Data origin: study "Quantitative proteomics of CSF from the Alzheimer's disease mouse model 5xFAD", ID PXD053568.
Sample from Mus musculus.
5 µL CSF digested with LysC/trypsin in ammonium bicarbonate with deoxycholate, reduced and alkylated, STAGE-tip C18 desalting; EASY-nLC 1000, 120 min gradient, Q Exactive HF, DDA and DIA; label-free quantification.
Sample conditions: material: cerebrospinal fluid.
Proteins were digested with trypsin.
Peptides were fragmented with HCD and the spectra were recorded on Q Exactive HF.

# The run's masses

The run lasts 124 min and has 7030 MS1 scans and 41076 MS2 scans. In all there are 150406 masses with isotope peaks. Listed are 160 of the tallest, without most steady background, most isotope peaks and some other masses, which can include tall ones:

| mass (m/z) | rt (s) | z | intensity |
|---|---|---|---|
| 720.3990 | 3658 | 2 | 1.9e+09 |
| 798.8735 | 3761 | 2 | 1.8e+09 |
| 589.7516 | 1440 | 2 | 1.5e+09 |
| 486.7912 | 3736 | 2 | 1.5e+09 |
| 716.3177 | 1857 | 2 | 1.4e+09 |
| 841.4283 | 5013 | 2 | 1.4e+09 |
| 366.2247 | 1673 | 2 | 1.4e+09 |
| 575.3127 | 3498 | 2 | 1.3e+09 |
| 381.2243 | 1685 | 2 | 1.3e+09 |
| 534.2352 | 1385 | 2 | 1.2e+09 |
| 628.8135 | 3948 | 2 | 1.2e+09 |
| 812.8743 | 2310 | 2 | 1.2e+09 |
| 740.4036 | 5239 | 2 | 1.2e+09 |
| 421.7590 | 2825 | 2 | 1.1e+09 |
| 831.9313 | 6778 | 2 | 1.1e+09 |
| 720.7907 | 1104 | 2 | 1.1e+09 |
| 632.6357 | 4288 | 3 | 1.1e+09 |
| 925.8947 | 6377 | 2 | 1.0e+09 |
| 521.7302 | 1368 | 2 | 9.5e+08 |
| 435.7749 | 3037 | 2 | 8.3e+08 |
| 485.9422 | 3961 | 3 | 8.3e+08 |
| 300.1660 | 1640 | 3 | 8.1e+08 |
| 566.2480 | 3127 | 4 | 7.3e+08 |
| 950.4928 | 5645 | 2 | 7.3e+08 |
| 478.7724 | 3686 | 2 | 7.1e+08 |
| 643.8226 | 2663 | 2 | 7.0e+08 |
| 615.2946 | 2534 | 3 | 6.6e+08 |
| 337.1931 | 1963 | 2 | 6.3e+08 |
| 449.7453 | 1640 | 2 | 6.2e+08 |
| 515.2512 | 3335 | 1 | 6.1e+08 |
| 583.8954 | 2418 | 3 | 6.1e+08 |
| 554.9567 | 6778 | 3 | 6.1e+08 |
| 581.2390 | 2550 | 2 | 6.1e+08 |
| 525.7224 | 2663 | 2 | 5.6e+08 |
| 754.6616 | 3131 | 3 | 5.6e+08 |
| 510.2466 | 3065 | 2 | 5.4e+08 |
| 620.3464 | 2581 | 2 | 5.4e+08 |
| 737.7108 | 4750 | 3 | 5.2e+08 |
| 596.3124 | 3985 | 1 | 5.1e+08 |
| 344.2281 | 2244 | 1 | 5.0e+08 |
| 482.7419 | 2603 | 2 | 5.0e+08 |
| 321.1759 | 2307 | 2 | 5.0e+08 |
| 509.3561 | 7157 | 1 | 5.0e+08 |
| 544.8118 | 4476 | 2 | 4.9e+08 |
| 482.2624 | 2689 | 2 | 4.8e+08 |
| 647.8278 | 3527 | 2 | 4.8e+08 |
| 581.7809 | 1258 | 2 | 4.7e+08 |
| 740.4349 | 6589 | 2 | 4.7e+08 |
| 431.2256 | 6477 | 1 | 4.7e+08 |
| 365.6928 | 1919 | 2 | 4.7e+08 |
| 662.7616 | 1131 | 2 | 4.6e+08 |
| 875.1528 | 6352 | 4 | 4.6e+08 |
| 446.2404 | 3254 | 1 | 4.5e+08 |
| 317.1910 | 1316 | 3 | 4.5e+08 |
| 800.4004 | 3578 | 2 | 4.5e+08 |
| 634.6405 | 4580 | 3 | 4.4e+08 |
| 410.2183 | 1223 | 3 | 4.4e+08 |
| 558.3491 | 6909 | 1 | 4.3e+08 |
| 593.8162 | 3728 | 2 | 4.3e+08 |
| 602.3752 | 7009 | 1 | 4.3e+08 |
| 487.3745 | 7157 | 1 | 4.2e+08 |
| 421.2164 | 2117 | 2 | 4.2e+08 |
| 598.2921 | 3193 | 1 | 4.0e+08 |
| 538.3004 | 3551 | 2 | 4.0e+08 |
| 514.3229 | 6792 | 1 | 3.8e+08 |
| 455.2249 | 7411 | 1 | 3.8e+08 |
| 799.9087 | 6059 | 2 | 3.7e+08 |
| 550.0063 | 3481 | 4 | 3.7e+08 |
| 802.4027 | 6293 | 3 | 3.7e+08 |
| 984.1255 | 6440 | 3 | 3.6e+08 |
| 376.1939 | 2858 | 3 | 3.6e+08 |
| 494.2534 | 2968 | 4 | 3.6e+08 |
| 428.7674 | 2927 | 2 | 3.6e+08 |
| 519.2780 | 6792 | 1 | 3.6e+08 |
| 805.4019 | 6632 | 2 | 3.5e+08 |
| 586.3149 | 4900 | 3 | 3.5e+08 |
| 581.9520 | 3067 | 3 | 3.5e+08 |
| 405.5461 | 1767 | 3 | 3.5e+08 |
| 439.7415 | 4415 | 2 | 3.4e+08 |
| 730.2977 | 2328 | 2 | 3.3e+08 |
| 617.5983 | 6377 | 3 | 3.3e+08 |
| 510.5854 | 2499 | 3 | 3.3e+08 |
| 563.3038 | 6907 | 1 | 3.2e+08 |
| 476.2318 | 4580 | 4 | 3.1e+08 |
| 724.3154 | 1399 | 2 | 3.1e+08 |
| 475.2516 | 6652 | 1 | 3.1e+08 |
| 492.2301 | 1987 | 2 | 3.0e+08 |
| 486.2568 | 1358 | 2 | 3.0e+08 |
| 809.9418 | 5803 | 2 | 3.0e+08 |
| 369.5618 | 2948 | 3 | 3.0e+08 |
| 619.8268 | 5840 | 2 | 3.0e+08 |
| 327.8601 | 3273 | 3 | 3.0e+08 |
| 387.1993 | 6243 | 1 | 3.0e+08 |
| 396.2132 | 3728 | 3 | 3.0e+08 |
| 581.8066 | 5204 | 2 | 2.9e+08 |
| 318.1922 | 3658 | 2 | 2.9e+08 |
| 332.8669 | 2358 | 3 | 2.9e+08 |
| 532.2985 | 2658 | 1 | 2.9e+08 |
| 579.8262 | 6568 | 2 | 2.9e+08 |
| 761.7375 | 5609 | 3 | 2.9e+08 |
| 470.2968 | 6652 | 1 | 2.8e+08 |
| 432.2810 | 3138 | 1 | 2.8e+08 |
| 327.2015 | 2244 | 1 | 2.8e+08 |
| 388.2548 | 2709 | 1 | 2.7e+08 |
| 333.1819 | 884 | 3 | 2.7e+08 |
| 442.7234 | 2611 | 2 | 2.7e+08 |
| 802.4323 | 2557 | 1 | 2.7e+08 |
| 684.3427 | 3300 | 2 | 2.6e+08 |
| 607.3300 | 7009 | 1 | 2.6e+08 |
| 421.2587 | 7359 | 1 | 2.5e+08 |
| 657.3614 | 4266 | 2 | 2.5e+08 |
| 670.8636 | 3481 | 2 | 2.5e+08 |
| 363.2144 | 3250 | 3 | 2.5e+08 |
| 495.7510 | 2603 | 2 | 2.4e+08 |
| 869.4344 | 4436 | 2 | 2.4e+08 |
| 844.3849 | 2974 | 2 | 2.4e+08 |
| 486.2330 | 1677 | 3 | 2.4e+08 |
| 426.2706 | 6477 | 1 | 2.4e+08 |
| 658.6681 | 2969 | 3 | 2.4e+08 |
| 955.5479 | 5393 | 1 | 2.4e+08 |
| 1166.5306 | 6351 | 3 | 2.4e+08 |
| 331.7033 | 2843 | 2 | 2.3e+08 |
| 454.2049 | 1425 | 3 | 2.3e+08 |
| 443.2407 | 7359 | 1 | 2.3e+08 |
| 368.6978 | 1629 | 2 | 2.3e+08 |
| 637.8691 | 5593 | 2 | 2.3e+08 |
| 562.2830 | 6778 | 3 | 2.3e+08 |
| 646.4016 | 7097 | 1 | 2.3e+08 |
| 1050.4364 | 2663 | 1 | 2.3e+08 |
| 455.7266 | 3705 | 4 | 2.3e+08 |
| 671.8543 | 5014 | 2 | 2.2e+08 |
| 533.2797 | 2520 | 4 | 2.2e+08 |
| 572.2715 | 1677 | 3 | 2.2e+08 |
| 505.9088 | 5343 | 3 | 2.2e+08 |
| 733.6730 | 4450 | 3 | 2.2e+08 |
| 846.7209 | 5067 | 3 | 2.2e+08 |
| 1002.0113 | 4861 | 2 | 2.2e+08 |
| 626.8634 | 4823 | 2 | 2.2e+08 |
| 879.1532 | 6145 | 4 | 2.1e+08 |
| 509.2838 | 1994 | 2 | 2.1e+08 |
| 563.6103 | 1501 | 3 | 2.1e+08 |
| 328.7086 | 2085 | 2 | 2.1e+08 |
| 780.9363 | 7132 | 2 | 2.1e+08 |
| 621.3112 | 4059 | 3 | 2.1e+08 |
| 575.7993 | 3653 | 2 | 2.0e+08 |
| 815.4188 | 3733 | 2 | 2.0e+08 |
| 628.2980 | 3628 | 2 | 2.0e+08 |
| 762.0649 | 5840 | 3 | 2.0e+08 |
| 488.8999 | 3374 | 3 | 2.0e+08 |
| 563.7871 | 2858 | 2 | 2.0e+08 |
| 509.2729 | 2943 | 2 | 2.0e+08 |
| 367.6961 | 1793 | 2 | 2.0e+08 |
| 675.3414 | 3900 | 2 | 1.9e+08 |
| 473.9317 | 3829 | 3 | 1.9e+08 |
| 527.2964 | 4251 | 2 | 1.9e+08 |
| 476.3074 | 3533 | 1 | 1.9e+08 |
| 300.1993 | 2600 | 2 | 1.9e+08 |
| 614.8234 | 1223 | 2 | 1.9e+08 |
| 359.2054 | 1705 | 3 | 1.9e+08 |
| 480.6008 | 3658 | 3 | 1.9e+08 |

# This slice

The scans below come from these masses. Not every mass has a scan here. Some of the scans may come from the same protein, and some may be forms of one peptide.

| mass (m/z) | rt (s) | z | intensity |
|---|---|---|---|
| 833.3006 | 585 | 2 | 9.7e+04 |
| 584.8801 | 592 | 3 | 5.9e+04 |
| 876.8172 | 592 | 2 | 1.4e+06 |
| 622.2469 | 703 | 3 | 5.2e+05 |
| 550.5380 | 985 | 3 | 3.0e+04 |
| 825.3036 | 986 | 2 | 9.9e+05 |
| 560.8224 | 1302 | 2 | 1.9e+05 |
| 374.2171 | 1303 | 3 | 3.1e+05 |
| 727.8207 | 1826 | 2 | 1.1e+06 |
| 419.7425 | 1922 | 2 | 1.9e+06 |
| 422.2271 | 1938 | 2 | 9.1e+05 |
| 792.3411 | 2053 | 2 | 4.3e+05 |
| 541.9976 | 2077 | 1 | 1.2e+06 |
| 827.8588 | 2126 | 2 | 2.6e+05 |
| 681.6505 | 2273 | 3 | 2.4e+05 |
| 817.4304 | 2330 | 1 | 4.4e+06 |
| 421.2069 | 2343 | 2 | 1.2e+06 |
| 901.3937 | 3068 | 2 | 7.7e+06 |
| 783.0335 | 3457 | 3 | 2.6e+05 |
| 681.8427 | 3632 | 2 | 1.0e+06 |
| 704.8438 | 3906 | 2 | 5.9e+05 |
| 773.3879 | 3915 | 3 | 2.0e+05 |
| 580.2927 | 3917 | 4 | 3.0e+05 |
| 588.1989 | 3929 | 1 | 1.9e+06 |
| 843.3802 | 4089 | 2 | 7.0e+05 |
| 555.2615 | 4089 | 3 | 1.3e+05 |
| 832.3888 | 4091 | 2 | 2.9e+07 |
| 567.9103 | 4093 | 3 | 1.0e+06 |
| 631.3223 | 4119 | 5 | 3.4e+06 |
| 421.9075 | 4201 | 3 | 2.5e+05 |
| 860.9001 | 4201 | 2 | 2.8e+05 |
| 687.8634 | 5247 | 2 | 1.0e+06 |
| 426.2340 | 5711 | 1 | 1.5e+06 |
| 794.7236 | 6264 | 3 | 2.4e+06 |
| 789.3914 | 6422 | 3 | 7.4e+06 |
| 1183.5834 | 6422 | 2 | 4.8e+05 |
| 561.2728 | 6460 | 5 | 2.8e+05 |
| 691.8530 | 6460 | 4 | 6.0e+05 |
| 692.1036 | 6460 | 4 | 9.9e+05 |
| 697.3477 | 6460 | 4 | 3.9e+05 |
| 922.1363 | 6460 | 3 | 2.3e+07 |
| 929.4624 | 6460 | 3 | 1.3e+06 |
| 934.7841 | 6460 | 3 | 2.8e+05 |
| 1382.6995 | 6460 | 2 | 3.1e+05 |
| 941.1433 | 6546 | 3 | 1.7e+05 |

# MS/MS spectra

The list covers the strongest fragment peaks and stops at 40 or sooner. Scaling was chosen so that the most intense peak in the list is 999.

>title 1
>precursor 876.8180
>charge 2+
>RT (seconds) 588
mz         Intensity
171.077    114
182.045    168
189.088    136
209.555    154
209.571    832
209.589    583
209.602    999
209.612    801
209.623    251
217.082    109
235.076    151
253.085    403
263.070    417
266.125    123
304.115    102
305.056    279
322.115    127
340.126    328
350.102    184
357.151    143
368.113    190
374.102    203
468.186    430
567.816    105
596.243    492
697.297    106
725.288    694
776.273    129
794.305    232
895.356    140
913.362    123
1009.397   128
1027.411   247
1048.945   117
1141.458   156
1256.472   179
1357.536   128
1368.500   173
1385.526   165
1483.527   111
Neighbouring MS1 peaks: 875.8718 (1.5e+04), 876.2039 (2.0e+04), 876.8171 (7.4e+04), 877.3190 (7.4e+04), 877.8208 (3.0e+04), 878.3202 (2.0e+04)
Possible identities:
* DSHQQESTNNDEDM[+15.9949]S | 99%
From: Proenkephalin-A (Penk, P22005)
Assigned peaks:
y2-CH4SO 189.088
int(ES) 217.082
y2-H2O 235.076
y2 253.085
int(DM[+15.9949]) 263.070
int(HQ) 266.125
y3-CH4SO 304.115
b3-H2O 322.115
b3 340.126
y3-H2O 350.102
y3 368.113
b4 468.186
b5 596.243
b6 725.288
y7-CH4SO 776.273
b7-H2O 794.305
b8-H2O 895.356
b8 913.362
b9-H2O 1009.397
b9 1027.411
b10 1141.458
b11 1256.472
a12 1357.536
b12-NH3 1368.500
b12 1385.526
b13-NH3 1483.527

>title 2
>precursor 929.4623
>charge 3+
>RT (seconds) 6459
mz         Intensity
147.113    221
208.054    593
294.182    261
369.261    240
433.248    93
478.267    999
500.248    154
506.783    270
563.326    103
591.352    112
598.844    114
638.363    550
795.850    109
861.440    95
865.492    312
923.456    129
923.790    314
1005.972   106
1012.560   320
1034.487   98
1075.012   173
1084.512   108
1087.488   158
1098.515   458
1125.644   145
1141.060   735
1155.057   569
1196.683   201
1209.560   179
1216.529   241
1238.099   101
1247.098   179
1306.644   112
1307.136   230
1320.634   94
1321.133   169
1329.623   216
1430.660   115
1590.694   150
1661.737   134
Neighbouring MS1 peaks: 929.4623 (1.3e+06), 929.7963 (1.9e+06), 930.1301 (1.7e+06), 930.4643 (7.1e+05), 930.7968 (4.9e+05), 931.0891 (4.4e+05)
Possible identities:
* LVRPGDINFLAC[+57.0215]TLEC[+57.0215]EGQLPSFK with a sodium ion in place of a proton (+21.982 Da) (unlocalised) | 90%
From: Proenkephalin-A (Penk, P22005)
Assigned peaks:
y1 147.113
y2 294.182
b3 369.261
b8++ 433.248
y4 478.267
b9++ 506.783
b10++ 563.326
y5 591.352
b11++ 598.844
b6 638.363
y13++ 795.850
b8 865.492
p-H2O+++ 923.456
p-NH3+++ 923.790
b17++ 1005.972
b9 1012.560
b18++ 1034.487
y18++ 1075.012
y9 1087.488
b19++ 1098.515
b10 1125.644
b20++ 1155.057
b11 1196.683
y21++ 1209.560
y10 1216.529
b22-H2O++ 1238.099
b22++ 1247.098
b23++ 1320.634
b23++ isotope 1321.133
y11 1329.623
y12 1430.660
y13 1590.694
y14 1661.737

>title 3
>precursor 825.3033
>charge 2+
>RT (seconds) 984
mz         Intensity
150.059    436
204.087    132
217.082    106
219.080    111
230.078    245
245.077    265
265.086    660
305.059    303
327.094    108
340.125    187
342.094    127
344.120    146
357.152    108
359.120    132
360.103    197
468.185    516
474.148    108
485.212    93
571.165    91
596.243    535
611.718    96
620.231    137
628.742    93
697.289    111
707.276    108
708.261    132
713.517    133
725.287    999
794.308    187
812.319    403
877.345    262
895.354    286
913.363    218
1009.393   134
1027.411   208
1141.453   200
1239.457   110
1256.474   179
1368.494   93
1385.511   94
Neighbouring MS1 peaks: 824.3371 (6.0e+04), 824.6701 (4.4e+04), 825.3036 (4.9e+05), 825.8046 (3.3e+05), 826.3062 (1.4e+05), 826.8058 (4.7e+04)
Compared with scan 1, the neutral mass is about 103.03 Da lighter. Shared peaks include that scan's b4, b5, b6, b8, b9, b10, b11 and b12. Shifted by that mass: scan 1's y2 to 150.059 (y1 here), y3 to 265.086 (y2 here).
Possible identities:
* DSHQQESTNNDEDM | 99%
From: Proenkephalin-A (Penk, P22005)
Assigned peaks:
y1 150.059
int(ES) 217.082
int(ND) 230.078
int(DE) 245.077
y2 265.086
b3 340.125
int(DED-H2O) 342.094
int(NND) 344.120
int(NDE) 359.120
int(DED) 360.103
b4 468.185
int(NDED) 474.148
b5 596.243
b11-NH3++ 620.231
b11++ 628.742
a6 697.289
b6-H2O 707.276
b6-NH3 708.261
b6 725.287
b7-H2O 794.308
b7 812.319
b8-H2O 895.354
b8 913.363
b9-H2O 1009.393
b9 1027.411
b10 1141.453
b11-NH3 1239.457
b11 1256.474
b12-NH3 1368.494
b12 1385.511

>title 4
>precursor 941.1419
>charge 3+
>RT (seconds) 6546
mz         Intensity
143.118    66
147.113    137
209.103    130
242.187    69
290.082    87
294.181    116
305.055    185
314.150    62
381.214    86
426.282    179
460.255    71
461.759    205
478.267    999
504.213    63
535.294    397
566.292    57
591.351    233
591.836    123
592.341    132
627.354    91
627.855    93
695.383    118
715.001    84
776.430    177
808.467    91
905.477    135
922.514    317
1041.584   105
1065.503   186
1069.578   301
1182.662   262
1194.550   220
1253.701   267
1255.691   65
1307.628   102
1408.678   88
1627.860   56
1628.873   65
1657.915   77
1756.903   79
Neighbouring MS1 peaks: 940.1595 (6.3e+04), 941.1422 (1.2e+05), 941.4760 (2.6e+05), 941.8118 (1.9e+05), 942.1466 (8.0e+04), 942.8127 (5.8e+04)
Compared with scan 2, this peptide measures about 35.04 Da heavier. Recurring here: scan 2's y1, y2, y4 and y5.
Possible identities:
* [+57.0215]-LVRPGDINFLAC[+57.0215]TLEC[+57.0215]EGQLPSFK | 70%
From: Proenkephalin-A (Penk, P22005), if the peptide is right
Assigned peaks:
a1 143.118
y1 147.113
a2 242.187
int(EC[+57.0215]) 290.082
y2 294.181
y3 381.214
b3 426.282
y4-H2O 460.255
b8++ 461.759
y4 478.267
int(C[+57.0215]TLE) 504.213
b9++ 535.294
y5 591.351
b10++ 591.836
b10++ isotope 592.341
b11++ 627.354
b11++ isotope 627.855
b6 695.383
y7 776.430
b7 808.467
y8 905.477
b8 922.514
a9 1041.584
y9 1065.503
b9 1069.578
b10 1182.662
y10 1194.550
b11 1253.701
y11 1307.628
y12 1408.678
b14 1627.860
b14 isotope 1628.873
b15 1756.903

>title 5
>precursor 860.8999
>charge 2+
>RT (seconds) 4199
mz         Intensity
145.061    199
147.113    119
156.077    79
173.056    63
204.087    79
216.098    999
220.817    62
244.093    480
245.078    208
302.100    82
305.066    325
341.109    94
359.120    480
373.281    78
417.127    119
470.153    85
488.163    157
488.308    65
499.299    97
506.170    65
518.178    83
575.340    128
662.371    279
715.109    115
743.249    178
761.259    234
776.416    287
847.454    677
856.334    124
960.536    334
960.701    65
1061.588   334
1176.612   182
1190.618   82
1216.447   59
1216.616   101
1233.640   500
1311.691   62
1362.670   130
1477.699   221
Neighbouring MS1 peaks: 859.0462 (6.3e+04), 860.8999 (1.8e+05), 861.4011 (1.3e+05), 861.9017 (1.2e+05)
Possible identities:
* [+57.0215]-DADEGDTLANSSDLLK | 80%
* D[+57.0215]ADEGDTLANSSDLLK | 10%
The peaks do not settle the modification site.
From: Proenkephalin-A (Penk, P22005)
Assigned peaks (best match):
a1 145.061
y1 147.113
b1 173.056
a2 216.098
b2 244.093
int(DE) 245.078
int(DEG) 302.100
b3-H2O 341.109
b3 359.120
y3 373.281
int(DEGD) 417.127
b4-H2O 470.153
b4 488.163
y4 488.308
y5 575.340
y6 662.371
b7-H2O 743.249
b7 761.259
y7 776.416
y8 847.454
b8-H2O 856.334
y9 960.536
y10 1061.588
y11 1176.612
y12-NH3 1216.616
y12 1233.640
y13 1362.670
y14 1477.699

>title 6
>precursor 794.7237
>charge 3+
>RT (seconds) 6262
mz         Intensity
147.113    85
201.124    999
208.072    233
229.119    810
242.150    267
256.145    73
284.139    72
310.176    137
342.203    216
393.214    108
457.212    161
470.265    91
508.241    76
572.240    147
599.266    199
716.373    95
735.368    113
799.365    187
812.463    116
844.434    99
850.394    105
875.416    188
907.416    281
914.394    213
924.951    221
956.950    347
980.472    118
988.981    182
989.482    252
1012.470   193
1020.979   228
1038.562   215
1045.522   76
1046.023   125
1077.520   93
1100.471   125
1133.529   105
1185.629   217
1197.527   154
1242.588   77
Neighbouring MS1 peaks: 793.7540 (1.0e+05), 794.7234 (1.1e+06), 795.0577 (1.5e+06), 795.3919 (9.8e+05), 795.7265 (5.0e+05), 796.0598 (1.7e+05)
Possible identities:
* DLLQVSRPEFPWDNIDM[+15.9949]YK | 99%
From: Proenkephalin-A (Penk, P22005)
Assigned peaks:
y1 147.113
a2 201.124
b2 229.119
int(LQ) 242.150
int(PW-CO) 256.145
int(PW) 284.139
y2 310.176
b3 342.203
y3-CH4SO 393.214
y3 457.212
b4 470.265
y4-CH4SO 508.241
y4 572.240
y9++ 599.266
y6-CH4SO 735.368
y6 799.365
b7 812.463
y7-CH4SO 850.394
y14-CH4SO++ 875.416
y14++ 907.416
y7 914.394
y15-CH4SO++ 924.951
y15++ 956.950
y16-CH4SO++ 988.981
y16-CH4SO++ isotope 989.482
y16-NH3++ 1012.470
y16++ 1020.979
b9 1038.562
y17-CH4SO++ 1045.522
y17-CH4SO++ isotope 1046.023
y17++ 1077.520
y8 1100.471
y9-CH4SO 1133.529
b10 1185.629
y9 1197.527

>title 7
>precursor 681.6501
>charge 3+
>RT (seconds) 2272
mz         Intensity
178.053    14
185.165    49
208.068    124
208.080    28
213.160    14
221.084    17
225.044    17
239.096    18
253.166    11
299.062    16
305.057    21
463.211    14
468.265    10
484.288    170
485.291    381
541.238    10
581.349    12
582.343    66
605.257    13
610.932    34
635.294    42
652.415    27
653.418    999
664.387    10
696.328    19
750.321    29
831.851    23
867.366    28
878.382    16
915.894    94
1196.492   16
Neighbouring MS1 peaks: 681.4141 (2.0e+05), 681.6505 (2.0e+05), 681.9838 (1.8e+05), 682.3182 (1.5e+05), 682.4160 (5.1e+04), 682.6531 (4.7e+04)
Possible identities:
* VLPAC[+57.0215]RPNPC[+57.0215]QN[+0.9840]GGVC[+57.0215]SR | 90%
From: Factor VII-activating protease (Habp2, Q8K0D2)
Assigned peaks:
a2 185.165
b2 213.160
y16+++ 610.932
y6 635.294
y7 750.321
y14++ 831.851
y15++ 867.366
y8 878.382
y16++ 915.894

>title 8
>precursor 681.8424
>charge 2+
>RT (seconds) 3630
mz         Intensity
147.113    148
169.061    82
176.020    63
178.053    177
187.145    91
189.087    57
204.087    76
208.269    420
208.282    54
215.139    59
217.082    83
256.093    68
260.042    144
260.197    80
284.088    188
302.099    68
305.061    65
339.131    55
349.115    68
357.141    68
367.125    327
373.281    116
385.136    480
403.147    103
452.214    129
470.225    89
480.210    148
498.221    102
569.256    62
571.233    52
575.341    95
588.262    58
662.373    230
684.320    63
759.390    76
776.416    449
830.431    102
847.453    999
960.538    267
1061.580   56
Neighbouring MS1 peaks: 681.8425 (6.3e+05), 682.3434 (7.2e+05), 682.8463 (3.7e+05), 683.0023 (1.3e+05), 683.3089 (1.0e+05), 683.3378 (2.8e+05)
Possible identities:
* EGDTLANSSDLLK | 99%
From: Proenkephalin-A (Penk, P22005)
Assigned peaks:
y1 147.113
b2-H2O 169.061
int(TL-CO) 187.145
int(DT-CO) 189.087
int(TL) 215.139
int(DT) 217.082
y2 260.197
b3-H2O 284.088
b3 302.099
y3 373.281
b4-H2O 385.136
b4 403.147
b5-H2O 498.221
b6-H2O 569.256
y5 575.341
y6 662.373
y7-NH3 759.390
y7 776.416
y8-NH3 830.431
y8 847.453
y9 960.538
y10 1061.580

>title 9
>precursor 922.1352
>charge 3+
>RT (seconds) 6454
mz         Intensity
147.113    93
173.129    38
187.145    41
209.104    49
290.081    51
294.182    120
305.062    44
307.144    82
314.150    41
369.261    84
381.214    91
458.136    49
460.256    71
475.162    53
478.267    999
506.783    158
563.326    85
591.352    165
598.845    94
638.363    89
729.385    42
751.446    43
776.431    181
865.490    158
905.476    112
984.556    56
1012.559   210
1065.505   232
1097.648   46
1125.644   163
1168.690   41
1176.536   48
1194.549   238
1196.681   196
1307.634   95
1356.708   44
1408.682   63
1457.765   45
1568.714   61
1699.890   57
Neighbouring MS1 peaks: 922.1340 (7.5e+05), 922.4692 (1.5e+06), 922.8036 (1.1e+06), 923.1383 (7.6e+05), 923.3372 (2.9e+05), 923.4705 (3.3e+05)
Relative to scan 2, this peptide measures about 21.98 Da lighter. Recurring here: scan 2's b10, b10++, b11, b11++, y1, y2, y4 and y5. Moved by the same mass: that scan's y9 to 1065.505, y10 to 1194.549, y11 to 1307.634, y12 to 1408.682, y13 to 1568.714.
Possible identities:
* LVRPGDINFLAC[+57.0215]TLEC[+57.0215]EGQLPSFK | 99%
From: Proenkephalin-A (Penk, P22005)
Assigned peaks:
y1 147.113
int(EC[+57.0215]) 290.081
y2 294.182
b3 369.261
y3 381.214
y4-H2O 460.256
int(C[+57.0215]EGQ) 475.162
y4 478.267
b9++ 506.783
b10++ 563.326
y5 591.352
b11++ 598.845
b6 638.363
b13++ 729.385
b7 751.446
y7 776.431
b8 865.490
y8 905.476
b9 1012.559
y9 1065.505
a10 1097.648
b10 1125.644
a11 1168.690
y10-H2O 1176.536
y10 1194.549
b11 1196.681
y11 1307.634
b12 1356.708
y12 1408.682
b13 1457.765
y13 1568.714
b15 1699.890

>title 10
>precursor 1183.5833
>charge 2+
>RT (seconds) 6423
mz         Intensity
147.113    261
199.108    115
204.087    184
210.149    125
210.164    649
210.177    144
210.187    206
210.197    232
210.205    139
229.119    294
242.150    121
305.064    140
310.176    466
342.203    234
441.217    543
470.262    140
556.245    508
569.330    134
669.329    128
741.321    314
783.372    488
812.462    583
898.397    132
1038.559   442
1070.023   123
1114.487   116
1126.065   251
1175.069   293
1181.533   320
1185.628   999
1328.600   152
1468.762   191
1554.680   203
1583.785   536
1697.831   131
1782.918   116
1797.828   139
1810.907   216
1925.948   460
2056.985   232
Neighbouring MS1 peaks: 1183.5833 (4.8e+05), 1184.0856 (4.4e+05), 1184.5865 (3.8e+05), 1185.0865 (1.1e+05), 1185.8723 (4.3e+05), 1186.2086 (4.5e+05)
Against scan 6, this peptide measures about 16.00 Da lighter. The peaks in common include scan 6's b2, b3, b4, b7, b9, b10, y1 and y2. Moved by the same mass: scan 6's y3 to 441.217, y4 to 556.245, y6 to 783.372, y7 to 898.397, y9 to 1181.533.
Possible identities:
* DLLQVSRPEFPWDNIDMYK | 99%
From: Proenkephalin-A (Penk, P22005)
Assigned peaks:
y1 147.113
b2 229.119
int(LQ) 242.150
y2 310.176
b3 342.203
y3 441.217
b4 470.262
y4 556.245
b5 569.330
y5 669.329
int(PWDNID) 741.321
y6 783.372
b7 812.462
y7 898.397
b9 1038.559
y18++ 1126.065
p-NH3++ 1175.069
y9 1181.533
b10 1185.628
y10 1328.600
b12 1468.762
b13 1583.785
b14 1697.831
a15 1782.918
y14 1797.828
b15 1810.907
b16 1925.948
b17 2056.985

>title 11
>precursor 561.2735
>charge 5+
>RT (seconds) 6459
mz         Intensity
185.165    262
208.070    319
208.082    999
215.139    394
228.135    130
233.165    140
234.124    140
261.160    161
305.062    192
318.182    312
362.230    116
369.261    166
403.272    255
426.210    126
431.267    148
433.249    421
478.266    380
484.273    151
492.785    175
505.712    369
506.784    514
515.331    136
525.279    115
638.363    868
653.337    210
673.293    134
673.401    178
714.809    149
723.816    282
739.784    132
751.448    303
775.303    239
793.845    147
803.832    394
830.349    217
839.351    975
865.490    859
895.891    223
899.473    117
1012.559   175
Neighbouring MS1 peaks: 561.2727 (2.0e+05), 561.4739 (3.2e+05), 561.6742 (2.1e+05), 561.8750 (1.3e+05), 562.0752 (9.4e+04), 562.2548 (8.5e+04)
Possible identities:
* LVRPGDINFLAC[+57.0215]TLEC[+57.0215]EGQLPSFK and a calcium ion in place of two protons (+37.947 Da), position not fixed by the fragments | 40%
From: Proenkephalin-A (Penk, P22005), if the peptide is right
Assigned peaks:
a2 185.165
int(TL) 215.139
int(IN) 228.135
int(FL-CO) 233.165
int(FL) 261.160
b3 369.261
int(RPGD) 426.210
b8++ 433.249
y4 478.266
b9++ 506.784
b6 638.363
y11++ 673.293
y12-H2O++ 714.809
y12++ 723.816
b7 751.448
y13++ 803.832
y14-H2O++ 830.349
y14++ 839.351
b8 865.490
y15++ 895.891
b9 1012.559

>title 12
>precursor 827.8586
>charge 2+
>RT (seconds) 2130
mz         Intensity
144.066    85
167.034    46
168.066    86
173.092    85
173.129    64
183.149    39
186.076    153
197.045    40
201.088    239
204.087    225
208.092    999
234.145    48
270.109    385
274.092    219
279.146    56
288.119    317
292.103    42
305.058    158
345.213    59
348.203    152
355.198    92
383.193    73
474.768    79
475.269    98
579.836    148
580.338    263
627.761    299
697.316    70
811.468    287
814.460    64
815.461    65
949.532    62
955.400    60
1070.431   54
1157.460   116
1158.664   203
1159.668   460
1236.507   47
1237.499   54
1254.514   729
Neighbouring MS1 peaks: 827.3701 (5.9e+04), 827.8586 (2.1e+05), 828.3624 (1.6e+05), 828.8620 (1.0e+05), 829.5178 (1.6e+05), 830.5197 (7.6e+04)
Possible identities:
* AESLPSDEEGENYSK | 99%
From: Proenkephalin-A (Penk, P22005)
Assigned peaks:
a2 173.092
b2 201.088
y2 234.145
b3-H2O 270.109
b3 288.119
b4-H2O 383.193
y11++ 627.761
y6 697.316
y8 955.400
y9 1070.431
y10 1157.460
y11-H2O 1236.507
y11 1254.514

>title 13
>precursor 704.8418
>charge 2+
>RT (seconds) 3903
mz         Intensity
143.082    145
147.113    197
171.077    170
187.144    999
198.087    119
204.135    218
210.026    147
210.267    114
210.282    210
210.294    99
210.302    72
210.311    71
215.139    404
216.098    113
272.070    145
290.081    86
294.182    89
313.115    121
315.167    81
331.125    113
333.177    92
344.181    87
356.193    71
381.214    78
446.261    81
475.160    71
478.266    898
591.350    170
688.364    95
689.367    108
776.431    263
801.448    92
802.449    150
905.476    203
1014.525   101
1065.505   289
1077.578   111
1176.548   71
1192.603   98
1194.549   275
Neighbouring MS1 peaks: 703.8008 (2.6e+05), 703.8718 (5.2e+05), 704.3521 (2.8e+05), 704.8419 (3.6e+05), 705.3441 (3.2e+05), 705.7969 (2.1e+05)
Against scan 9, the neutral mass is about 1355.71 Da lighter. The peaks in common include scan 9's y2, y3, y4, y5, y7, y8, y9 and y10. Moved by the same mass: scan 9's b15 to 344.181 (b3 here).
Possible identities:
* TLEC[+57.0215]EGQLPSFK | 99%
From: Proenkephalin-A (Penk, P22005)
Assigned peaks:
y1 147.113
a2 187.144
b2 215.139
int(EC[+57.0215]-H2O) 272.070
int(EC[+57.0215]) 290.081
y2 294.182
b3 344.181
y3 381.214
int(C[+57.0215]EGQ) 475.160
y4 478.266
y5 591.350
y7 776.431
y8 905.476
y9 1065.505
y10 1194.549

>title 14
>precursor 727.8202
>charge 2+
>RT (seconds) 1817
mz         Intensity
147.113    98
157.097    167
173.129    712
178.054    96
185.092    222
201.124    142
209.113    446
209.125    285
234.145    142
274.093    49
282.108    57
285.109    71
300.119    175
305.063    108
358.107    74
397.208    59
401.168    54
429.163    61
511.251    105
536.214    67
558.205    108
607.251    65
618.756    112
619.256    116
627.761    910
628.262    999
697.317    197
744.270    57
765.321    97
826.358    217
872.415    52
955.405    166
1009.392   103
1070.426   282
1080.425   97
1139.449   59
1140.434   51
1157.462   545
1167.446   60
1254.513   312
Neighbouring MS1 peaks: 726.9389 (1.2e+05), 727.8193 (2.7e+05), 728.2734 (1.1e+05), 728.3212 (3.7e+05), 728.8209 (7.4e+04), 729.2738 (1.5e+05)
Compared with scan 12, this peptide measures about 200.08 Da lighter. Recurring here: that scan's y2, y6, y8, y9, y10, y11 and y11++.
Possible identities:
* SLPSDEEGENYSK | 99%
From: Proenkephalin-A (Penk, P22005)
Assigned peaks:
y1 147.113
int(PS-CO) 157.097
a2 173.129
int(PS) 185.092
b2 201.124
y2 234.145
int(PSD-H2O) 282.108
int(PSD) 300.119
y3 397.208
int(PSDE) 429.163
y4 511.251
int(PSDEE) 558.205
y11-H2O++ 618.756
y11-H2O++ isotope 619.256
y11++ 627.761
y11++ isotope 628.262
y6 697.317
y7 826.358
y8 955.405
y9 1070.426
y10-H2O 1139.449
y10-NH3 1140.434
y10 1157.462
y11 1254.513

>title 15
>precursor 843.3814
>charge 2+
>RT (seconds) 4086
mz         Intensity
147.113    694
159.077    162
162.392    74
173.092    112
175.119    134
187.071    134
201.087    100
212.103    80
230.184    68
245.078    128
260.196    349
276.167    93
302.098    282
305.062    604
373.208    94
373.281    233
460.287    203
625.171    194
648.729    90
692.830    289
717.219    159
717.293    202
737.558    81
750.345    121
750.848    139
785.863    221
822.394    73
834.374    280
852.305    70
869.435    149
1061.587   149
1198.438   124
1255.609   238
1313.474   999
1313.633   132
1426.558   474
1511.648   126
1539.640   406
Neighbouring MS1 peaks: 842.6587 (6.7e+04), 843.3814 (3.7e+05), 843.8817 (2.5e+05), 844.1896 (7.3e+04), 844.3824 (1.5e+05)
Compared with scan 8, this peptide measures about 323.08 Da heavier. Recurring here: that scan's y1, y2, y3 and y10. Shifted by that mass: that scan's b3 to 625.171 (b6 here).
Possible identities:
* DADEGDTLANSSDLLK with a sodium ion in place of a proton (+21.982 Da); the site is not settled | 90%
From: Proenkephalin-A (Penk, P22005)
Assigned peaks:
y1 147.113
a2 159.077
b2 187.071
int(DE) 245.078
y2 260.196
b3 302.098
y3 373.281
b6 625.171
y13++ 692.830
y14++ 750.345
y14++ isotope 750.848
y15++ 785.863
p-H2O++ 834.374
y10 1061.587
b12 1198.438
y12 1255.609
b13 1313.474
b14 1426.558
a15 1511.648
b15 1539.640

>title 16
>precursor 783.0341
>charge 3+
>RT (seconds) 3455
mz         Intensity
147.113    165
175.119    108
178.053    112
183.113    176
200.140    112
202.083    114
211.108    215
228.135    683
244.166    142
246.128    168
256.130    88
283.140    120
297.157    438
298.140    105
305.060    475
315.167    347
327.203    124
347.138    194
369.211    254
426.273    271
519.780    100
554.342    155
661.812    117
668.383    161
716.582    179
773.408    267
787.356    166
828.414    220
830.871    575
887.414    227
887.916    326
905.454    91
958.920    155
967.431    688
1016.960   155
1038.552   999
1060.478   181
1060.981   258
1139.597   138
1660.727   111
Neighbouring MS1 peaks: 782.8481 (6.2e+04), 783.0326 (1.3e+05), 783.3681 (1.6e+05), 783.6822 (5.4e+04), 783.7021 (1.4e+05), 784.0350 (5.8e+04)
Possible identities:
* LNSVC[+57.0215]ISC[+57.0215]C[+57.0215]NTPLC[+57.0215]NGPRPK | 99%
From: Ly6/PLAUR domain-containing protein 1 (Lypd1, Q8BLC3)
Assigned peaks:
y1 147.113
a2 200.140
int(NS) 202.083
b2-NH3 211.108
b2 228.135
y2 244.166
b3-H2O 297.157
b3-NH3 298.140
b3 315.167
int(SVC[+57.0215]) 347.138
y9++ 519.780
y5 554.342
y6 668.383
y13++ 787.356
y7 828.414
y14++ 830.871
y15++ 887.414
y15++ isotope 887.916
y16-NH3++ 958.920
y16++ 967.431
y17++ 1016.960
y9 1038.552
y18++ 1060.478
y18++ isotope 1060.981
y10 1139.597
y14 1660.727

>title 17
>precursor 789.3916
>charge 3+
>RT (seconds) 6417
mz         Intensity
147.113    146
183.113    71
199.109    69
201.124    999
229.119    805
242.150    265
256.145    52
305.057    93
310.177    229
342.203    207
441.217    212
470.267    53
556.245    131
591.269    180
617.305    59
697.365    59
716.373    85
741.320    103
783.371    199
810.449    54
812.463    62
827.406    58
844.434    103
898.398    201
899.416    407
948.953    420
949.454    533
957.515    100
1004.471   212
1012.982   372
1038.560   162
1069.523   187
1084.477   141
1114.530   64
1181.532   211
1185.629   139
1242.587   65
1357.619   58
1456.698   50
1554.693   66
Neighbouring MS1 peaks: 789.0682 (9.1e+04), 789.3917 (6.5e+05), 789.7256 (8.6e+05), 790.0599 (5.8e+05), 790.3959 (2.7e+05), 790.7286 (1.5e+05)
The same neutral mass as scan 10, in a different charge state and at about the same time. Shared peaks include that scan's b10, y1, y2, y3, y4, y6, y7 and y9.
Possible identities:
* DLLQVSRPEFPWDNIDMYK | 99%
From: Proenkephalin-A (Penk, P22005)
Assigned peaks:
y1 147.113
a2 201.124
b2 229.119
int(LQ) 242.150
y2 310.177
b3 342.203
y3 441.217
y4 556.245
y9++ 591.269
int(PWDNID) 741.320
y6 783.371
b7 812.463
y7 898.398
y14++ 899.416
y15++ 948.953
y15++ isotope 949.454
y16-NH3++ 1004.471
y16++ 1012.982
b9 1038.560
y17++ 1069.523
y8 1084.477
y9 1181.532
b10 1185.629
y12 1554.693

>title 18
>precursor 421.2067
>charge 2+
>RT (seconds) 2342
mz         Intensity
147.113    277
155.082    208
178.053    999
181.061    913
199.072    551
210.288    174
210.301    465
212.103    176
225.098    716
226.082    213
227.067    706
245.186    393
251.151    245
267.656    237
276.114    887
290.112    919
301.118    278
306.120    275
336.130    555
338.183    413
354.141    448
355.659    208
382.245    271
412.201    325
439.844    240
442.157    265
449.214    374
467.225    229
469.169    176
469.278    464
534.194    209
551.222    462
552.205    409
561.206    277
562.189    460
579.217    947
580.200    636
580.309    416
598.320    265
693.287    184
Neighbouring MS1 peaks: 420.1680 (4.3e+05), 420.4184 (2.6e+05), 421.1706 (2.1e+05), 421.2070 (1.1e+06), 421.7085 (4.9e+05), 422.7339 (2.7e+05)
Possible identities:
* QDESHLL | 99%
From: Proenkephalin-A (Penk, P22005)
Assigned peaks:
b2-H2O 226.082
b2-NH3 227.067
y2 245.186
b5-H2O++ 290.112
int(ESH-H2O) 336.130
int(SHL) 338.183
int(ESH) 354.141
b6++ 355.659
y3 382.245
p-H2O++ 412.201
b4-H2O 442.157
int(ESHL) 467.225
int(DESH) 469.169
y4 469.278
b5-H2O 579.217
b5-NH3 580.200
y5-H2O 580.309
y5 598.320
b6-NH3 693.287

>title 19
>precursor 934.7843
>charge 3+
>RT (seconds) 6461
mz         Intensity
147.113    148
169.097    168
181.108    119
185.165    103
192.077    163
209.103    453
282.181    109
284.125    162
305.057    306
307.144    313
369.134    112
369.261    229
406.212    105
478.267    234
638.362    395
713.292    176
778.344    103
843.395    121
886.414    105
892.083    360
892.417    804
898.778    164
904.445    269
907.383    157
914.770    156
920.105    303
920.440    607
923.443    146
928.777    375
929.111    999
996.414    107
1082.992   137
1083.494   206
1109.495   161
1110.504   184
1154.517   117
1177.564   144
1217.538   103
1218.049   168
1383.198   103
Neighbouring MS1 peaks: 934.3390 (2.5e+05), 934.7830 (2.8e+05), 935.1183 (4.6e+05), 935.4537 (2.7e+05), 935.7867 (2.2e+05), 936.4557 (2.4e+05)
Possible identities: no peptide assigned

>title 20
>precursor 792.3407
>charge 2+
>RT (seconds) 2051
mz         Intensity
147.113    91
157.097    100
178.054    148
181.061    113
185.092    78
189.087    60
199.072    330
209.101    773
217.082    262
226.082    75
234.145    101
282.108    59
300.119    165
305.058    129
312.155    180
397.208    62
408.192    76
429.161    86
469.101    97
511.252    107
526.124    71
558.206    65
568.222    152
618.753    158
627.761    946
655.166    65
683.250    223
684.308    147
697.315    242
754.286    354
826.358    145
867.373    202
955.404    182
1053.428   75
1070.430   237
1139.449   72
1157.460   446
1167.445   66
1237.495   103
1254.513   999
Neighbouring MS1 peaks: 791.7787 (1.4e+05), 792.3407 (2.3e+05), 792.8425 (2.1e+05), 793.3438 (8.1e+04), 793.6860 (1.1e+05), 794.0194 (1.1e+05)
Compared with scan 12, this peptide measures about 71.04 Da lighter. Recurring here: scan 12's y2, y6, y8, y9, y10, y11 and y11++. Moved by the same mass: that scan's b3 to 217.082 (b2 here).
Possible identities:
* ESLPSDEEGENYSK | 99%
From: Proenkephalin-A (Penk, P22005)
Assigned peaks:
y1 147.113
int(PS-CO) 157.097
int(PS) 185.092
a2 189.087
b2-H2O 199.072
b2 217.082
y2 234.145
int(PSD-H2O) 282.108
int(PSD) 300.119
b3-H2O 312.155
y3 397.208
int(PSDE) 429.161
y4 511.252
int(PSDEE) 558.206
y11-H2O++ 618.753
y11++ 627.761
y12++ 684.308
y6 697.315
y7 826.358
y8 955.404
y9 1070.430
y10-H2O 1139.449
y10 1157.460
y11-NH3 1237.495
y11 1254.513

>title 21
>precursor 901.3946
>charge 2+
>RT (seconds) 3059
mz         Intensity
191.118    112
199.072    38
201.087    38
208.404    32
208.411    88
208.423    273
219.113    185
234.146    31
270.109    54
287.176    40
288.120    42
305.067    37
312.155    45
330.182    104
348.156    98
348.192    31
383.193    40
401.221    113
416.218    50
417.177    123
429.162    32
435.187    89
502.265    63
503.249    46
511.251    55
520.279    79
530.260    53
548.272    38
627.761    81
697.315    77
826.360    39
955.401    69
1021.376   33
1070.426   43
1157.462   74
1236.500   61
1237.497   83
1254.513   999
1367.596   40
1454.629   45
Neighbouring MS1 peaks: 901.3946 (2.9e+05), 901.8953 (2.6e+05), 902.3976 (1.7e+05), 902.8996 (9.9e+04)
Relative to scan 12, this peptide measures about 147.07 Da heavier. Shared peaks include scan 12's y2, y6, y8, y9, y10, y11 and y11++. Moved by the same mass: scan 12's b2 to 348.156 (b3 here), b3 to 435.187 (b4 here).
Possible identities:
* FAESLPSDEEGENYSK | 99%
From: Proenkephalin-A (Penk, P22005)
Assigned peaks:
a2 191.118
int(AE) 201.087
b2 219.113
y2 234.146
int(AES-H2O) 270.109
int(AES) 288.120
b3 348.156
b4-H2O 417.177
int(PSDE) 429.162
b4 435.187
y4 511.251
a5 520.279
b5-H2O 530.260
b5 548.272
y11++ 627.761
y6 697.315
y7 826.360
y8 955.401
y9 1070.426
y10 1157.462
y11-H2O 1236.500
y11-NH3 1237.497
y11 1254.513
y12 1367.596
y13 1454.629

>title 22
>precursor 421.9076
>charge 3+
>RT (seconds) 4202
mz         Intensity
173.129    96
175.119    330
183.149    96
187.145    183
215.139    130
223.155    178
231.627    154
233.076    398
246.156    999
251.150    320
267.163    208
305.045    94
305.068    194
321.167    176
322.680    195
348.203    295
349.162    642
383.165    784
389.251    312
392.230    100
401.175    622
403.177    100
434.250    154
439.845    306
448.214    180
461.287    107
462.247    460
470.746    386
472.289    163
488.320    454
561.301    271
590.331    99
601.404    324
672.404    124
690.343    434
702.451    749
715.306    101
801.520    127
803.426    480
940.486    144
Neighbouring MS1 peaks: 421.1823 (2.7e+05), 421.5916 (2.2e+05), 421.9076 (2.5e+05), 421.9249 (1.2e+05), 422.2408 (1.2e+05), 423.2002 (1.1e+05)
Possible identities:
* LPLHIELSDAR | 99%
From: Transmembrane protein 132E (Tmem132e, Q6IEE6)
Assigned peaks:
y1 175.119
a2 183.149
y2 246.156
int(PLH) 348.203
y4 448.214
b4 461.287
y8++ 470.746
y5 561.301
int(PLHIE) 590.331
y6 690.343
y7 803.426
y8 940.486

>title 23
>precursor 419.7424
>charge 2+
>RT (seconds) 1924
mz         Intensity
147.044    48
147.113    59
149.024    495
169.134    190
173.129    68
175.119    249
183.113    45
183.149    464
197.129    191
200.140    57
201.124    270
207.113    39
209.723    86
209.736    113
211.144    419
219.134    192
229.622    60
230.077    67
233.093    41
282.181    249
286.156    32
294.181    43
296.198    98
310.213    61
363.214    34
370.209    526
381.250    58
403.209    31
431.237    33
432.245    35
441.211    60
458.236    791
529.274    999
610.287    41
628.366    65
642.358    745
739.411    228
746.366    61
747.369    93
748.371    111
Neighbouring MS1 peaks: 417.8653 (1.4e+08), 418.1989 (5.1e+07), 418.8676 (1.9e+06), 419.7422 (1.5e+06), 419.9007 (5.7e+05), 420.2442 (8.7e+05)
Possible identities:
* VPLAPADR | 99%
From: Cyclic GMP-AMP phosphodiesterase SMPDL3A (Smpdl3a, P70158)
Assigned peaks:
a2 169.134
y1 175.119
int(PL-CO) 183.149
b2 197.129
int(PL) 211.144
y4++ 229.622
int(PLA) 282.181
b3 310.213
y7++ 370.209
b4 381.250
y4-NH3 441.211
y4 458.236
y5 529.274
y6 642.358
y7 739.411

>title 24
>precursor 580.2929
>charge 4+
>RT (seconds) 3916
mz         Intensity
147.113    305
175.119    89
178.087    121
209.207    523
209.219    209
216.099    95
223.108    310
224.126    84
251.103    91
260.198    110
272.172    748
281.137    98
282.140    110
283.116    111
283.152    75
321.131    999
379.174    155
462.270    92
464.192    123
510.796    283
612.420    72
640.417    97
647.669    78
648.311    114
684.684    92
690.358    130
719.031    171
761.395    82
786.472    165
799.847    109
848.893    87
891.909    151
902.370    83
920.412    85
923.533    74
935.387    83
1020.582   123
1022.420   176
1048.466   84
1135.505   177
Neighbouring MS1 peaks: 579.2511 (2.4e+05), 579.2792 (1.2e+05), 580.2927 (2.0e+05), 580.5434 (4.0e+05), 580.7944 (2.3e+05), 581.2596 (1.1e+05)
Possible identities:
* YSQYNERDEIPHNDIALLK | 90%
From: Factor VII-activating protease (Habp2, Q8K0D2)
Assigned peaks:
y1 147.113
a2 223.108
b2 251.103
y2 260.198
y8++ 462.270
int(PHND) 464.192
y9++ 510.796
int(PHNDIA) 648.311
y18+++ 719.031
y7 786.472
y8 923.533
y9 1020.582

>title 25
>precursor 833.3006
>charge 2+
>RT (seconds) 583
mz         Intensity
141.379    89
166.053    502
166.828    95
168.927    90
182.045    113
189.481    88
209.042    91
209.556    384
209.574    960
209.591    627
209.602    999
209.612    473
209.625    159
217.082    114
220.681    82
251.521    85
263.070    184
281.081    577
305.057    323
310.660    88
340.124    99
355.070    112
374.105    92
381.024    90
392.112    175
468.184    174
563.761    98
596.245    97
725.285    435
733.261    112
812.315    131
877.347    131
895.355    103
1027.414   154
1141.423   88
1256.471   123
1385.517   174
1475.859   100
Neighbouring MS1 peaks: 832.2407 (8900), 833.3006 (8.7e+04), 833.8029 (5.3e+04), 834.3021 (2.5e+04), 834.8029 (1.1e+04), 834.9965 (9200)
Compared with scan 3, the neutral mass is about 15.99 Da heavier. Recurring here: that scan's b3, b4, b5, b6, b7, b9, b11 and b12. Shifted by that mass: that scan's y1 to 166.053, y2 to 281.081.
Possible identities:
* DSHQQESTNNDEDM[+15.9949] | 99%
From: Proenkephalin-A (Penk, P22005)
Assigned peaks:
y1 166.053
y2-CH4SO 217.082
y2-H2O 263.070
y2 281.081
b3 340.124
y3-H2O 392.112
b4 468.184
b5 596.245
b6 725.285
b7 812.315
b8-H2O 895.355
b9 1027.414
b11 1256.471
b12 1385.517

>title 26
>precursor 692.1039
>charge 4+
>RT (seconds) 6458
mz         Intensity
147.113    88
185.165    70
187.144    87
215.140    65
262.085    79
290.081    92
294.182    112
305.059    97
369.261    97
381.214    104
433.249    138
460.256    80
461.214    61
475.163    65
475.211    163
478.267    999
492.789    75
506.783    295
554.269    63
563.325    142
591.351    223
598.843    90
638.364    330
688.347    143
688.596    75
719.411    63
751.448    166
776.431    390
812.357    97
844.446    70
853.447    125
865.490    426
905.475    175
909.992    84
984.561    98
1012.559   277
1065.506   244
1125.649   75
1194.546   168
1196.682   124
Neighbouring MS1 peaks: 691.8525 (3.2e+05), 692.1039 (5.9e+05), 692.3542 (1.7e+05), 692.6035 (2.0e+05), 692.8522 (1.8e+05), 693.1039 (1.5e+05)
Possible identities:
* LVRPGDINFLAC[+57.0215]TLEC[+57.0215]EGQLPSFK via the M+1 peak | 99%
From: Proenkephalin-A (Penk, P22005)
Assigned peaks:
y1 147.113
a2 185.165
int(TL-CO) 187.144
int(TL) 215.140
int(C[+57.0215]T) 262.085
int(EC[+57.0215]) 290.081
y2 294.182
b3 369.261
y3 381.214
b8++ 433.249
y4-H2O 460.256
int(C[+57.0215]EGQ) 475.163
y4 478.267
b9++ 506.783
b10++ 563.325
y5 591.351
b11++ 598.843
b6 638.364
y6 719.411
b7 751.448
y7 776.431
b8 865.490
y8 905.475
a9 984.561
b9 1012.559
y9 1065.506
b10 1125.649
y10 1194.546
b11 1196.682

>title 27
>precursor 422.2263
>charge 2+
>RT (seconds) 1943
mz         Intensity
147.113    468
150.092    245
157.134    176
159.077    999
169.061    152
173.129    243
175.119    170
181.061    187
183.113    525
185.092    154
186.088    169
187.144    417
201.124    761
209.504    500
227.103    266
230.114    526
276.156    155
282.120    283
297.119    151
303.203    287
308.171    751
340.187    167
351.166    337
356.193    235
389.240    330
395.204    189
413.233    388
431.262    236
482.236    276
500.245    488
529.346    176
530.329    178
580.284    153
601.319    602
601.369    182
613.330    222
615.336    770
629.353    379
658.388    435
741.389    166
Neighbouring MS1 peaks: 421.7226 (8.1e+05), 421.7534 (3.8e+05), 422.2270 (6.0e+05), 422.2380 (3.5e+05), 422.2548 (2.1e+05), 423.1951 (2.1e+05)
Possible identities:
* EVPEIEK | 95%
From: Proenkephalin-A (Penk, P22005)
Assigned peaks:
y1 147.113
a2 201.124
y2 276.156
y5++ 308.171
int(PEI) 340.187
y3 389.240
y5 615.336

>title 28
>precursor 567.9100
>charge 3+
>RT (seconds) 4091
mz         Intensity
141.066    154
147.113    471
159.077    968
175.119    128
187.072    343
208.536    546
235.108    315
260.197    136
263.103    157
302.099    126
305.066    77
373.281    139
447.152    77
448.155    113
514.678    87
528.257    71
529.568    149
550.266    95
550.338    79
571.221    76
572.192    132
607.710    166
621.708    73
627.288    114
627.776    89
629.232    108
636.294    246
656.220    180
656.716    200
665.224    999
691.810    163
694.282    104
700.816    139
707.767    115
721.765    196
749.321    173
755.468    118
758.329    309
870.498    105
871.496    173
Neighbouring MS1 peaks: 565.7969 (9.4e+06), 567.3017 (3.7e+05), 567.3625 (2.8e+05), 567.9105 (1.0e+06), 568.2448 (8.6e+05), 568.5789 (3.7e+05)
Possible identities:
* DADEGDTLANSSDLLK with a calcium ion in place of two protons (+37.947 Da) (unlocalised) | 40%
From: Proenkephalin-A (Penk, P22005), if the peptide is right
Assigned peaks:
y1 147.113
a2 159.077
b2 187.072
y2 260.197
b3 302.099
y3 373.281
y15+++ 529.568
y12-H2O++ 627.288
y12-NH3++ 627.776
y12++ 636.294
y13-H2O++ 691.810
y13++ 700.816
y14-H2O++ 749.321
y14++ 758.329

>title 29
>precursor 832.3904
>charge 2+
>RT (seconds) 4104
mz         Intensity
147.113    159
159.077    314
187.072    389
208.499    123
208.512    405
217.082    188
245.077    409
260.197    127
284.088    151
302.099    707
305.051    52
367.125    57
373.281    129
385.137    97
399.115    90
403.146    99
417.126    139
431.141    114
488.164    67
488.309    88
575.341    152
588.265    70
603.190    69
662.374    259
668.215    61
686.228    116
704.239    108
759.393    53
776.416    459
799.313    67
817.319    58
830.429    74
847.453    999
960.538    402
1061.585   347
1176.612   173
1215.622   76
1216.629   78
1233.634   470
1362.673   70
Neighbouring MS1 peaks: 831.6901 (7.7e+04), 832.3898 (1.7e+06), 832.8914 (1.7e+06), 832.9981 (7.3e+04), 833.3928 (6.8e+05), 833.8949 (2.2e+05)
Relative to scan 15, the neutral mass is about 21.98 Da lighter. The peaks in common include that scan's b2, b3, y1, y2, y3 and y10. Moved by the same mass: that scan's b6 to 603.190, y12 to 1233.634.
Possible identities:
* DADEGDTLANSSDLLK | 99%
From: Proenkephalin-A (Penk, P22005)
Assigned peaks:
y1 147.113
a2 159.077
b2 187.072
int(DT) 217.082
int(DE) 245.077
y2 260.197
b3-H2O 284.088
b3 302.099
y3 373.281
a4 403.146
int(DEGD) 417.126
b4 431.141
b5 488.164
y4 488.309
y5 575.341
b6 603.190
y6 662.374
b7-H2O 686.228
b7 704.239
y7-NH3 759.393
y7 776.416
b8-H2O 799.313
b8 817.319
y8-NH3 830.429
y8 847.453
y9 960.538
y10 1061.585
y11 1176.612
y12-H2O 1215.622
y12-H2O isotope 1216.629
y12 1233.634
y13 1362.673

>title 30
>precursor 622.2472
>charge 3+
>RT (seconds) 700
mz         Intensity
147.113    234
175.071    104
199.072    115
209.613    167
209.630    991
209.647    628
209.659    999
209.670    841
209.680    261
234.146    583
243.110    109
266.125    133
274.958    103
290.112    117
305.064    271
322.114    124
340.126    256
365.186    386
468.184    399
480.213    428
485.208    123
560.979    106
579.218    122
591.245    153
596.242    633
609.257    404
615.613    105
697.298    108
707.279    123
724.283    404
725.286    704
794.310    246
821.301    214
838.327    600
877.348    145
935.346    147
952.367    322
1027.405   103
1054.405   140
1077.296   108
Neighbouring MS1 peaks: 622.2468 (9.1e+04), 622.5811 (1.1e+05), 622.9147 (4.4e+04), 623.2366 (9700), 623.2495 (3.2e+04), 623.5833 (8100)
Against scan 3, this peptide measures about 215.13 Da heavier. Shared peaks include that scan's b3, b4, b5, b6 and b9. Shifted by that mass: that scan's y1 to 365.186 (y3 here), y2 to 480.213 (y4 here).
Possible identities:
* DSHQQESTNNDEDMSK | 99%
From: Proenkephalin-A (Penk, P22005)
Assigned peaks:
y1 147.113
a2 175.071
y2 234.146
int(HQ) 266.125
b5-NH3++ 290.112
b3-H2O 322.114
b3 340.126
y3 365.186
b4 468.184
y4 480.213
b5-NH3 579.218
y5-H2O 591.245
b5 596.242
y5 609.257
b6-H2O 707.279
y6 724.283
b6 725.286
b7-H2O 794.310
y7-NH3 821.301
y7 838.327
y8-NH3 935.346
y8 952.367
b9 1027.405

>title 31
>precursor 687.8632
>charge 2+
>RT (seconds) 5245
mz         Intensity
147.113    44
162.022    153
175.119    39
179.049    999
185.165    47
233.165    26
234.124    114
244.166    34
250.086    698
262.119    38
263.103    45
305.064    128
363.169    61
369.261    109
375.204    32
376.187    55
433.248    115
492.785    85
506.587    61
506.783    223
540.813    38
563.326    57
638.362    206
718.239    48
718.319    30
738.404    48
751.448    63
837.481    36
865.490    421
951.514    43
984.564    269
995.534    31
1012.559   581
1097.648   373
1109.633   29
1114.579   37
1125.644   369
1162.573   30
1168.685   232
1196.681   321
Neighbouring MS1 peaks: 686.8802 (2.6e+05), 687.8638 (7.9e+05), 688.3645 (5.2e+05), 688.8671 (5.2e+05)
Relative to scan 9, this peptide measures about 1389.67 Da lighter. The peaks in common include scan 9's b6, b7, b8, b9, b9++, b10, b10++ and b11.
Possible identities:
* LVRPGDINFLAC[+57.0215] | 99%
From: Proenkephalin-A (Penk, P22005)
Assigned peaks:
y1 179.049
a2 185.165
int(NF-CO) 234.124
y2 250.086
int(NF) 262.119
y3 363.169
b3 369.261
int(INF) 375.204
b8++ 433.248
b9++ 506.783
b10++ 563.326
b6 638.362
b7 751.448
b8 865.490
a9 984.564
b9-NH3 995.534
b9 1012.559
a10 1097.648
b10 1125.644
y10 1162.573
a11 1168.685
b11 1196.681

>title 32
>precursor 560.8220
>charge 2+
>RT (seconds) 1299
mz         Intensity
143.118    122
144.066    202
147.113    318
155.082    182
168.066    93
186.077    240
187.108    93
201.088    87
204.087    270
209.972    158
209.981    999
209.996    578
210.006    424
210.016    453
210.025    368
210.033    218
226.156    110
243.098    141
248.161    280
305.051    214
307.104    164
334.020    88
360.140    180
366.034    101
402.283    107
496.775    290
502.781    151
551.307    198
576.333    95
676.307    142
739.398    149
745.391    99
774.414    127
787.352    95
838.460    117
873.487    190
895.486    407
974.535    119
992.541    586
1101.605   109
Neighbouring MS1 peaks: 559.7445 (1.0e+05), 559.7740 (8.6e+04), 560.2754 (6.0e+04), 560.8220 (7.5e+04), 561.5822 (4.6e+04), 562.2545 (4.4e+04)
Possible identities:
* KPGVYTQVTK | 99%
From: Factor VII-activating protease (Habp2, Q8K0D2)
Assigned peaks:
y1 147.113
b2 226.156
y2 248.161
y9++ 496.775
y5 576.333
y6 739.398
b7 774.414
y7 838.460
b8 873.487
y8 895.486
b9 974.535
y9 992.541

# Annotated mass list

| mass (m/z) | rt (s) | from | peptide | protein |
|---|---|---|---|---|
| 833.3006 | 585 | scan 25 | DSHQQESTNNDEDM[+15.9949] | Penk |
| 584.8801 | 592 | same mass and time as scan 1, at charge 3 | DSHQQESTNNDEDM[+15.9949]S | Penk |
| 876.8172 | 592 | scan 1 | DSHQQESTNNDEDM[+15.9949]S | Penk |
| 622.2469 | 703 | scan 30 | DSHQQESTNNDEDMSK | Penk |
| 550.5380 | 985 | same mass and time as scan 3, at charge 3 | DSHQQESTNNDEDM | Penk |
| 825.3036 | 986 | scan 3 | DSHQQESTNNDEDM | Penk |
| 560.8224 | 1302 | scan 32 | KPGVYTQVTK | Habp2 |
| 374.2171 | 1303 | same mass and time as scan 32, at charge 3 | KPGVYTQVTK | Habp2 |
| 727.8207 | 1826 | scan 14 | SLPSDEEGENYSK | Penk |
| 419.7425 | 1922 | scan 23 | VPLAPADR | Smpdl3a |
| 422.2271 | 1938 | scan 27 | EVPEIEK | Penk |
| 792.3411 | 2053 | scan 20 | ESLPSDEEGENYSK | Penk |
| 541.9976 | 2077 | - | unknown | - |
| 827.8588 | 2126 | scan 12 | AESLPSDEEGENYSK | Penk |
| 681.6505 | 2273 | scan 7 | VLPAC[+57.0215]RPNPC[+57.0215]QN[+0.9840]GGVC[+57.0215]SR | Habp2 |
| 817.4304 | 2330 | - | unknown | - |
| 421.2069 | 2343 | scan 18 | QDESHLL | Penk |
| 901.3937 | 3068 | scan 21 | FAESLPSDEEGENYSK | Penk |
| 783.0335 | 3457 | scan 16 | LNSVC[+57.0215]ISC[+57.0215]C[+57.0215]NTPLC[+57.0215]NGPRPK | Lypd1 |
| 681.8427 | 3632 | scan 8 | EGDTLANSSDLLK | Penk |
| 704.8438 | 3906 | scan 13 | TLEC[+57.0215]EGQLPSFK | Penk |
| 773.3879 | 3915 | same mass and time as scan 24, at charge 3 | YSQYNERDEIPHNDIALLK | Habp2 |
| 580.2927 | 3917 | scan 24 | YSQYNERDEIPHNDIALLK | Habp2 |
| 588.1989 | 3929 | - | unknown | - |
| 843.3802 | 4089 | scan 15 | DADEGDTLANSSDLLK + a sodium ion in place of a proton (+21.982 Da) (site open) | Penk |
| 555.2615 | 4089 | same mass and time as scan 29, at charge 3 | DADEGDTLANSSDLLK | Penk |
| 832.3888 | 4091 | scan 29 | DADEGDTLANSSDLLK | Penk |
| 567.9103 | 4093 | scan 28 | DADEGDTLANSSDLLK, carrying a calcium ion in place of two protons (+37.947 Da) at an undetermined site (only a guess) | Penk, if the peptide is right |
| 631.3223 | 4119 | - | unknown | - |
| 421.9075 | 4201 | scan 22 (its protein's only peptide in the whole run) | LPLHIELSDAR | Tmem132e (rests on one peptide) |
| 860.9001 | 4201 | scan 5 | [+57.0215]-DADEGDTLANSSDLLK (site uncertain) | Penk |
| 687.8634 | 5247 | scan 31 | LVRPGDINFLAC[+57.0215] | Penk |
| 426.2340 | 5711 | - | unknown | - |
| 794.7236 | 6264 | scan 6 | DLLQVSRPEFPWDNIDM[+15.9949]YK | Penk |
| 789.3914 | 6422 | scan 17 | DLLQVSRPEFPWDNIDMYK | Penk |
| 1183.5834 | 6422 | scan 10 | DLLQVSRPEFPWDNIDMYK | Penk |
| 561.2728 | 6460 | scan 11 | LVRPGDINFLAC[+57.0215]TLEC[+57.0215]EGQLPSFK and a calcium ion in place of two protons (+37.947 Da), position not fixed by the fragments (only a guess) | Penk, if the peptide is right |
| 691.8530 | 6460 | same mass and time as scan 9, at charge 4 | LVRPGDINFLAC[+57.0215]TLEC[+57.0215]EGQLPSFK | Penk |
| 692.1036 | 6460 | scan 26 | LVRPGDINFLAC[+57.0215]TLEC[+57.0215]EGQLPSFK via the M+1 peak | Penk |
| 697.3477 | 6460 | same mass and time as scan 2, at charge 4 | LVRPGDINFLAC[+57.0215]TLEC[+57.0215]EGQLPSFK with a sodium ion in place of a proton (+21.982 Da) (unlocalised) | Penk |
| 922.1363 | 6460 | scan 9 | LVRPGDINFLAC[+57.0215]TLEC[+57.0215]EGQLPSFK | Penk |
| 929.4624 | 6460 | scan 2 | LVRPGDINFLAC[+57.0215]TLEC[+57.0215]EGQLPSFK with a sodium ion in place of a proton (+21.982 Da); the site is not settled | Penk |
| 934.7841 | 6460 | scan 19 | unknown | - |
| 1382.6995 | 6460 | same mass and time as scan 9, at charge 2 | LVRPGDINFLAC[+57.0215]TLEC[+57.0215]EGQLPSFK | Penk |
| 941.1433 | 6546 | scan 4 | [+57.0215]-LVRPGDINFLAC[+57.0215]TLEC[+57.0215]EGQLPSFK (uncertain) | Penk, if the peptide is right |

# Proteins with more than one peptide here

- Scans 1, 2, 3, 5, 6, 8, 9, 10, 12, 13, 14, 15, 17, 18, 20, 21, 25, 26, 27, 29, 30 and 31: 15 peptides of Proenkephalin-A (Penk, P22005). These scans cover residues 37-60, 67-85, 90-96, 143-158, 170-185 and 238-260 of its 268 residues. Scans 4, 11 and 28 may belong here too.
- Scans 7, 24 and 32: 3 peptides of Factor VII-activating protease (Habp2, Q8K0D2). These scans cover residues 148-165, 396-414 and 534-543 of its 558 residues.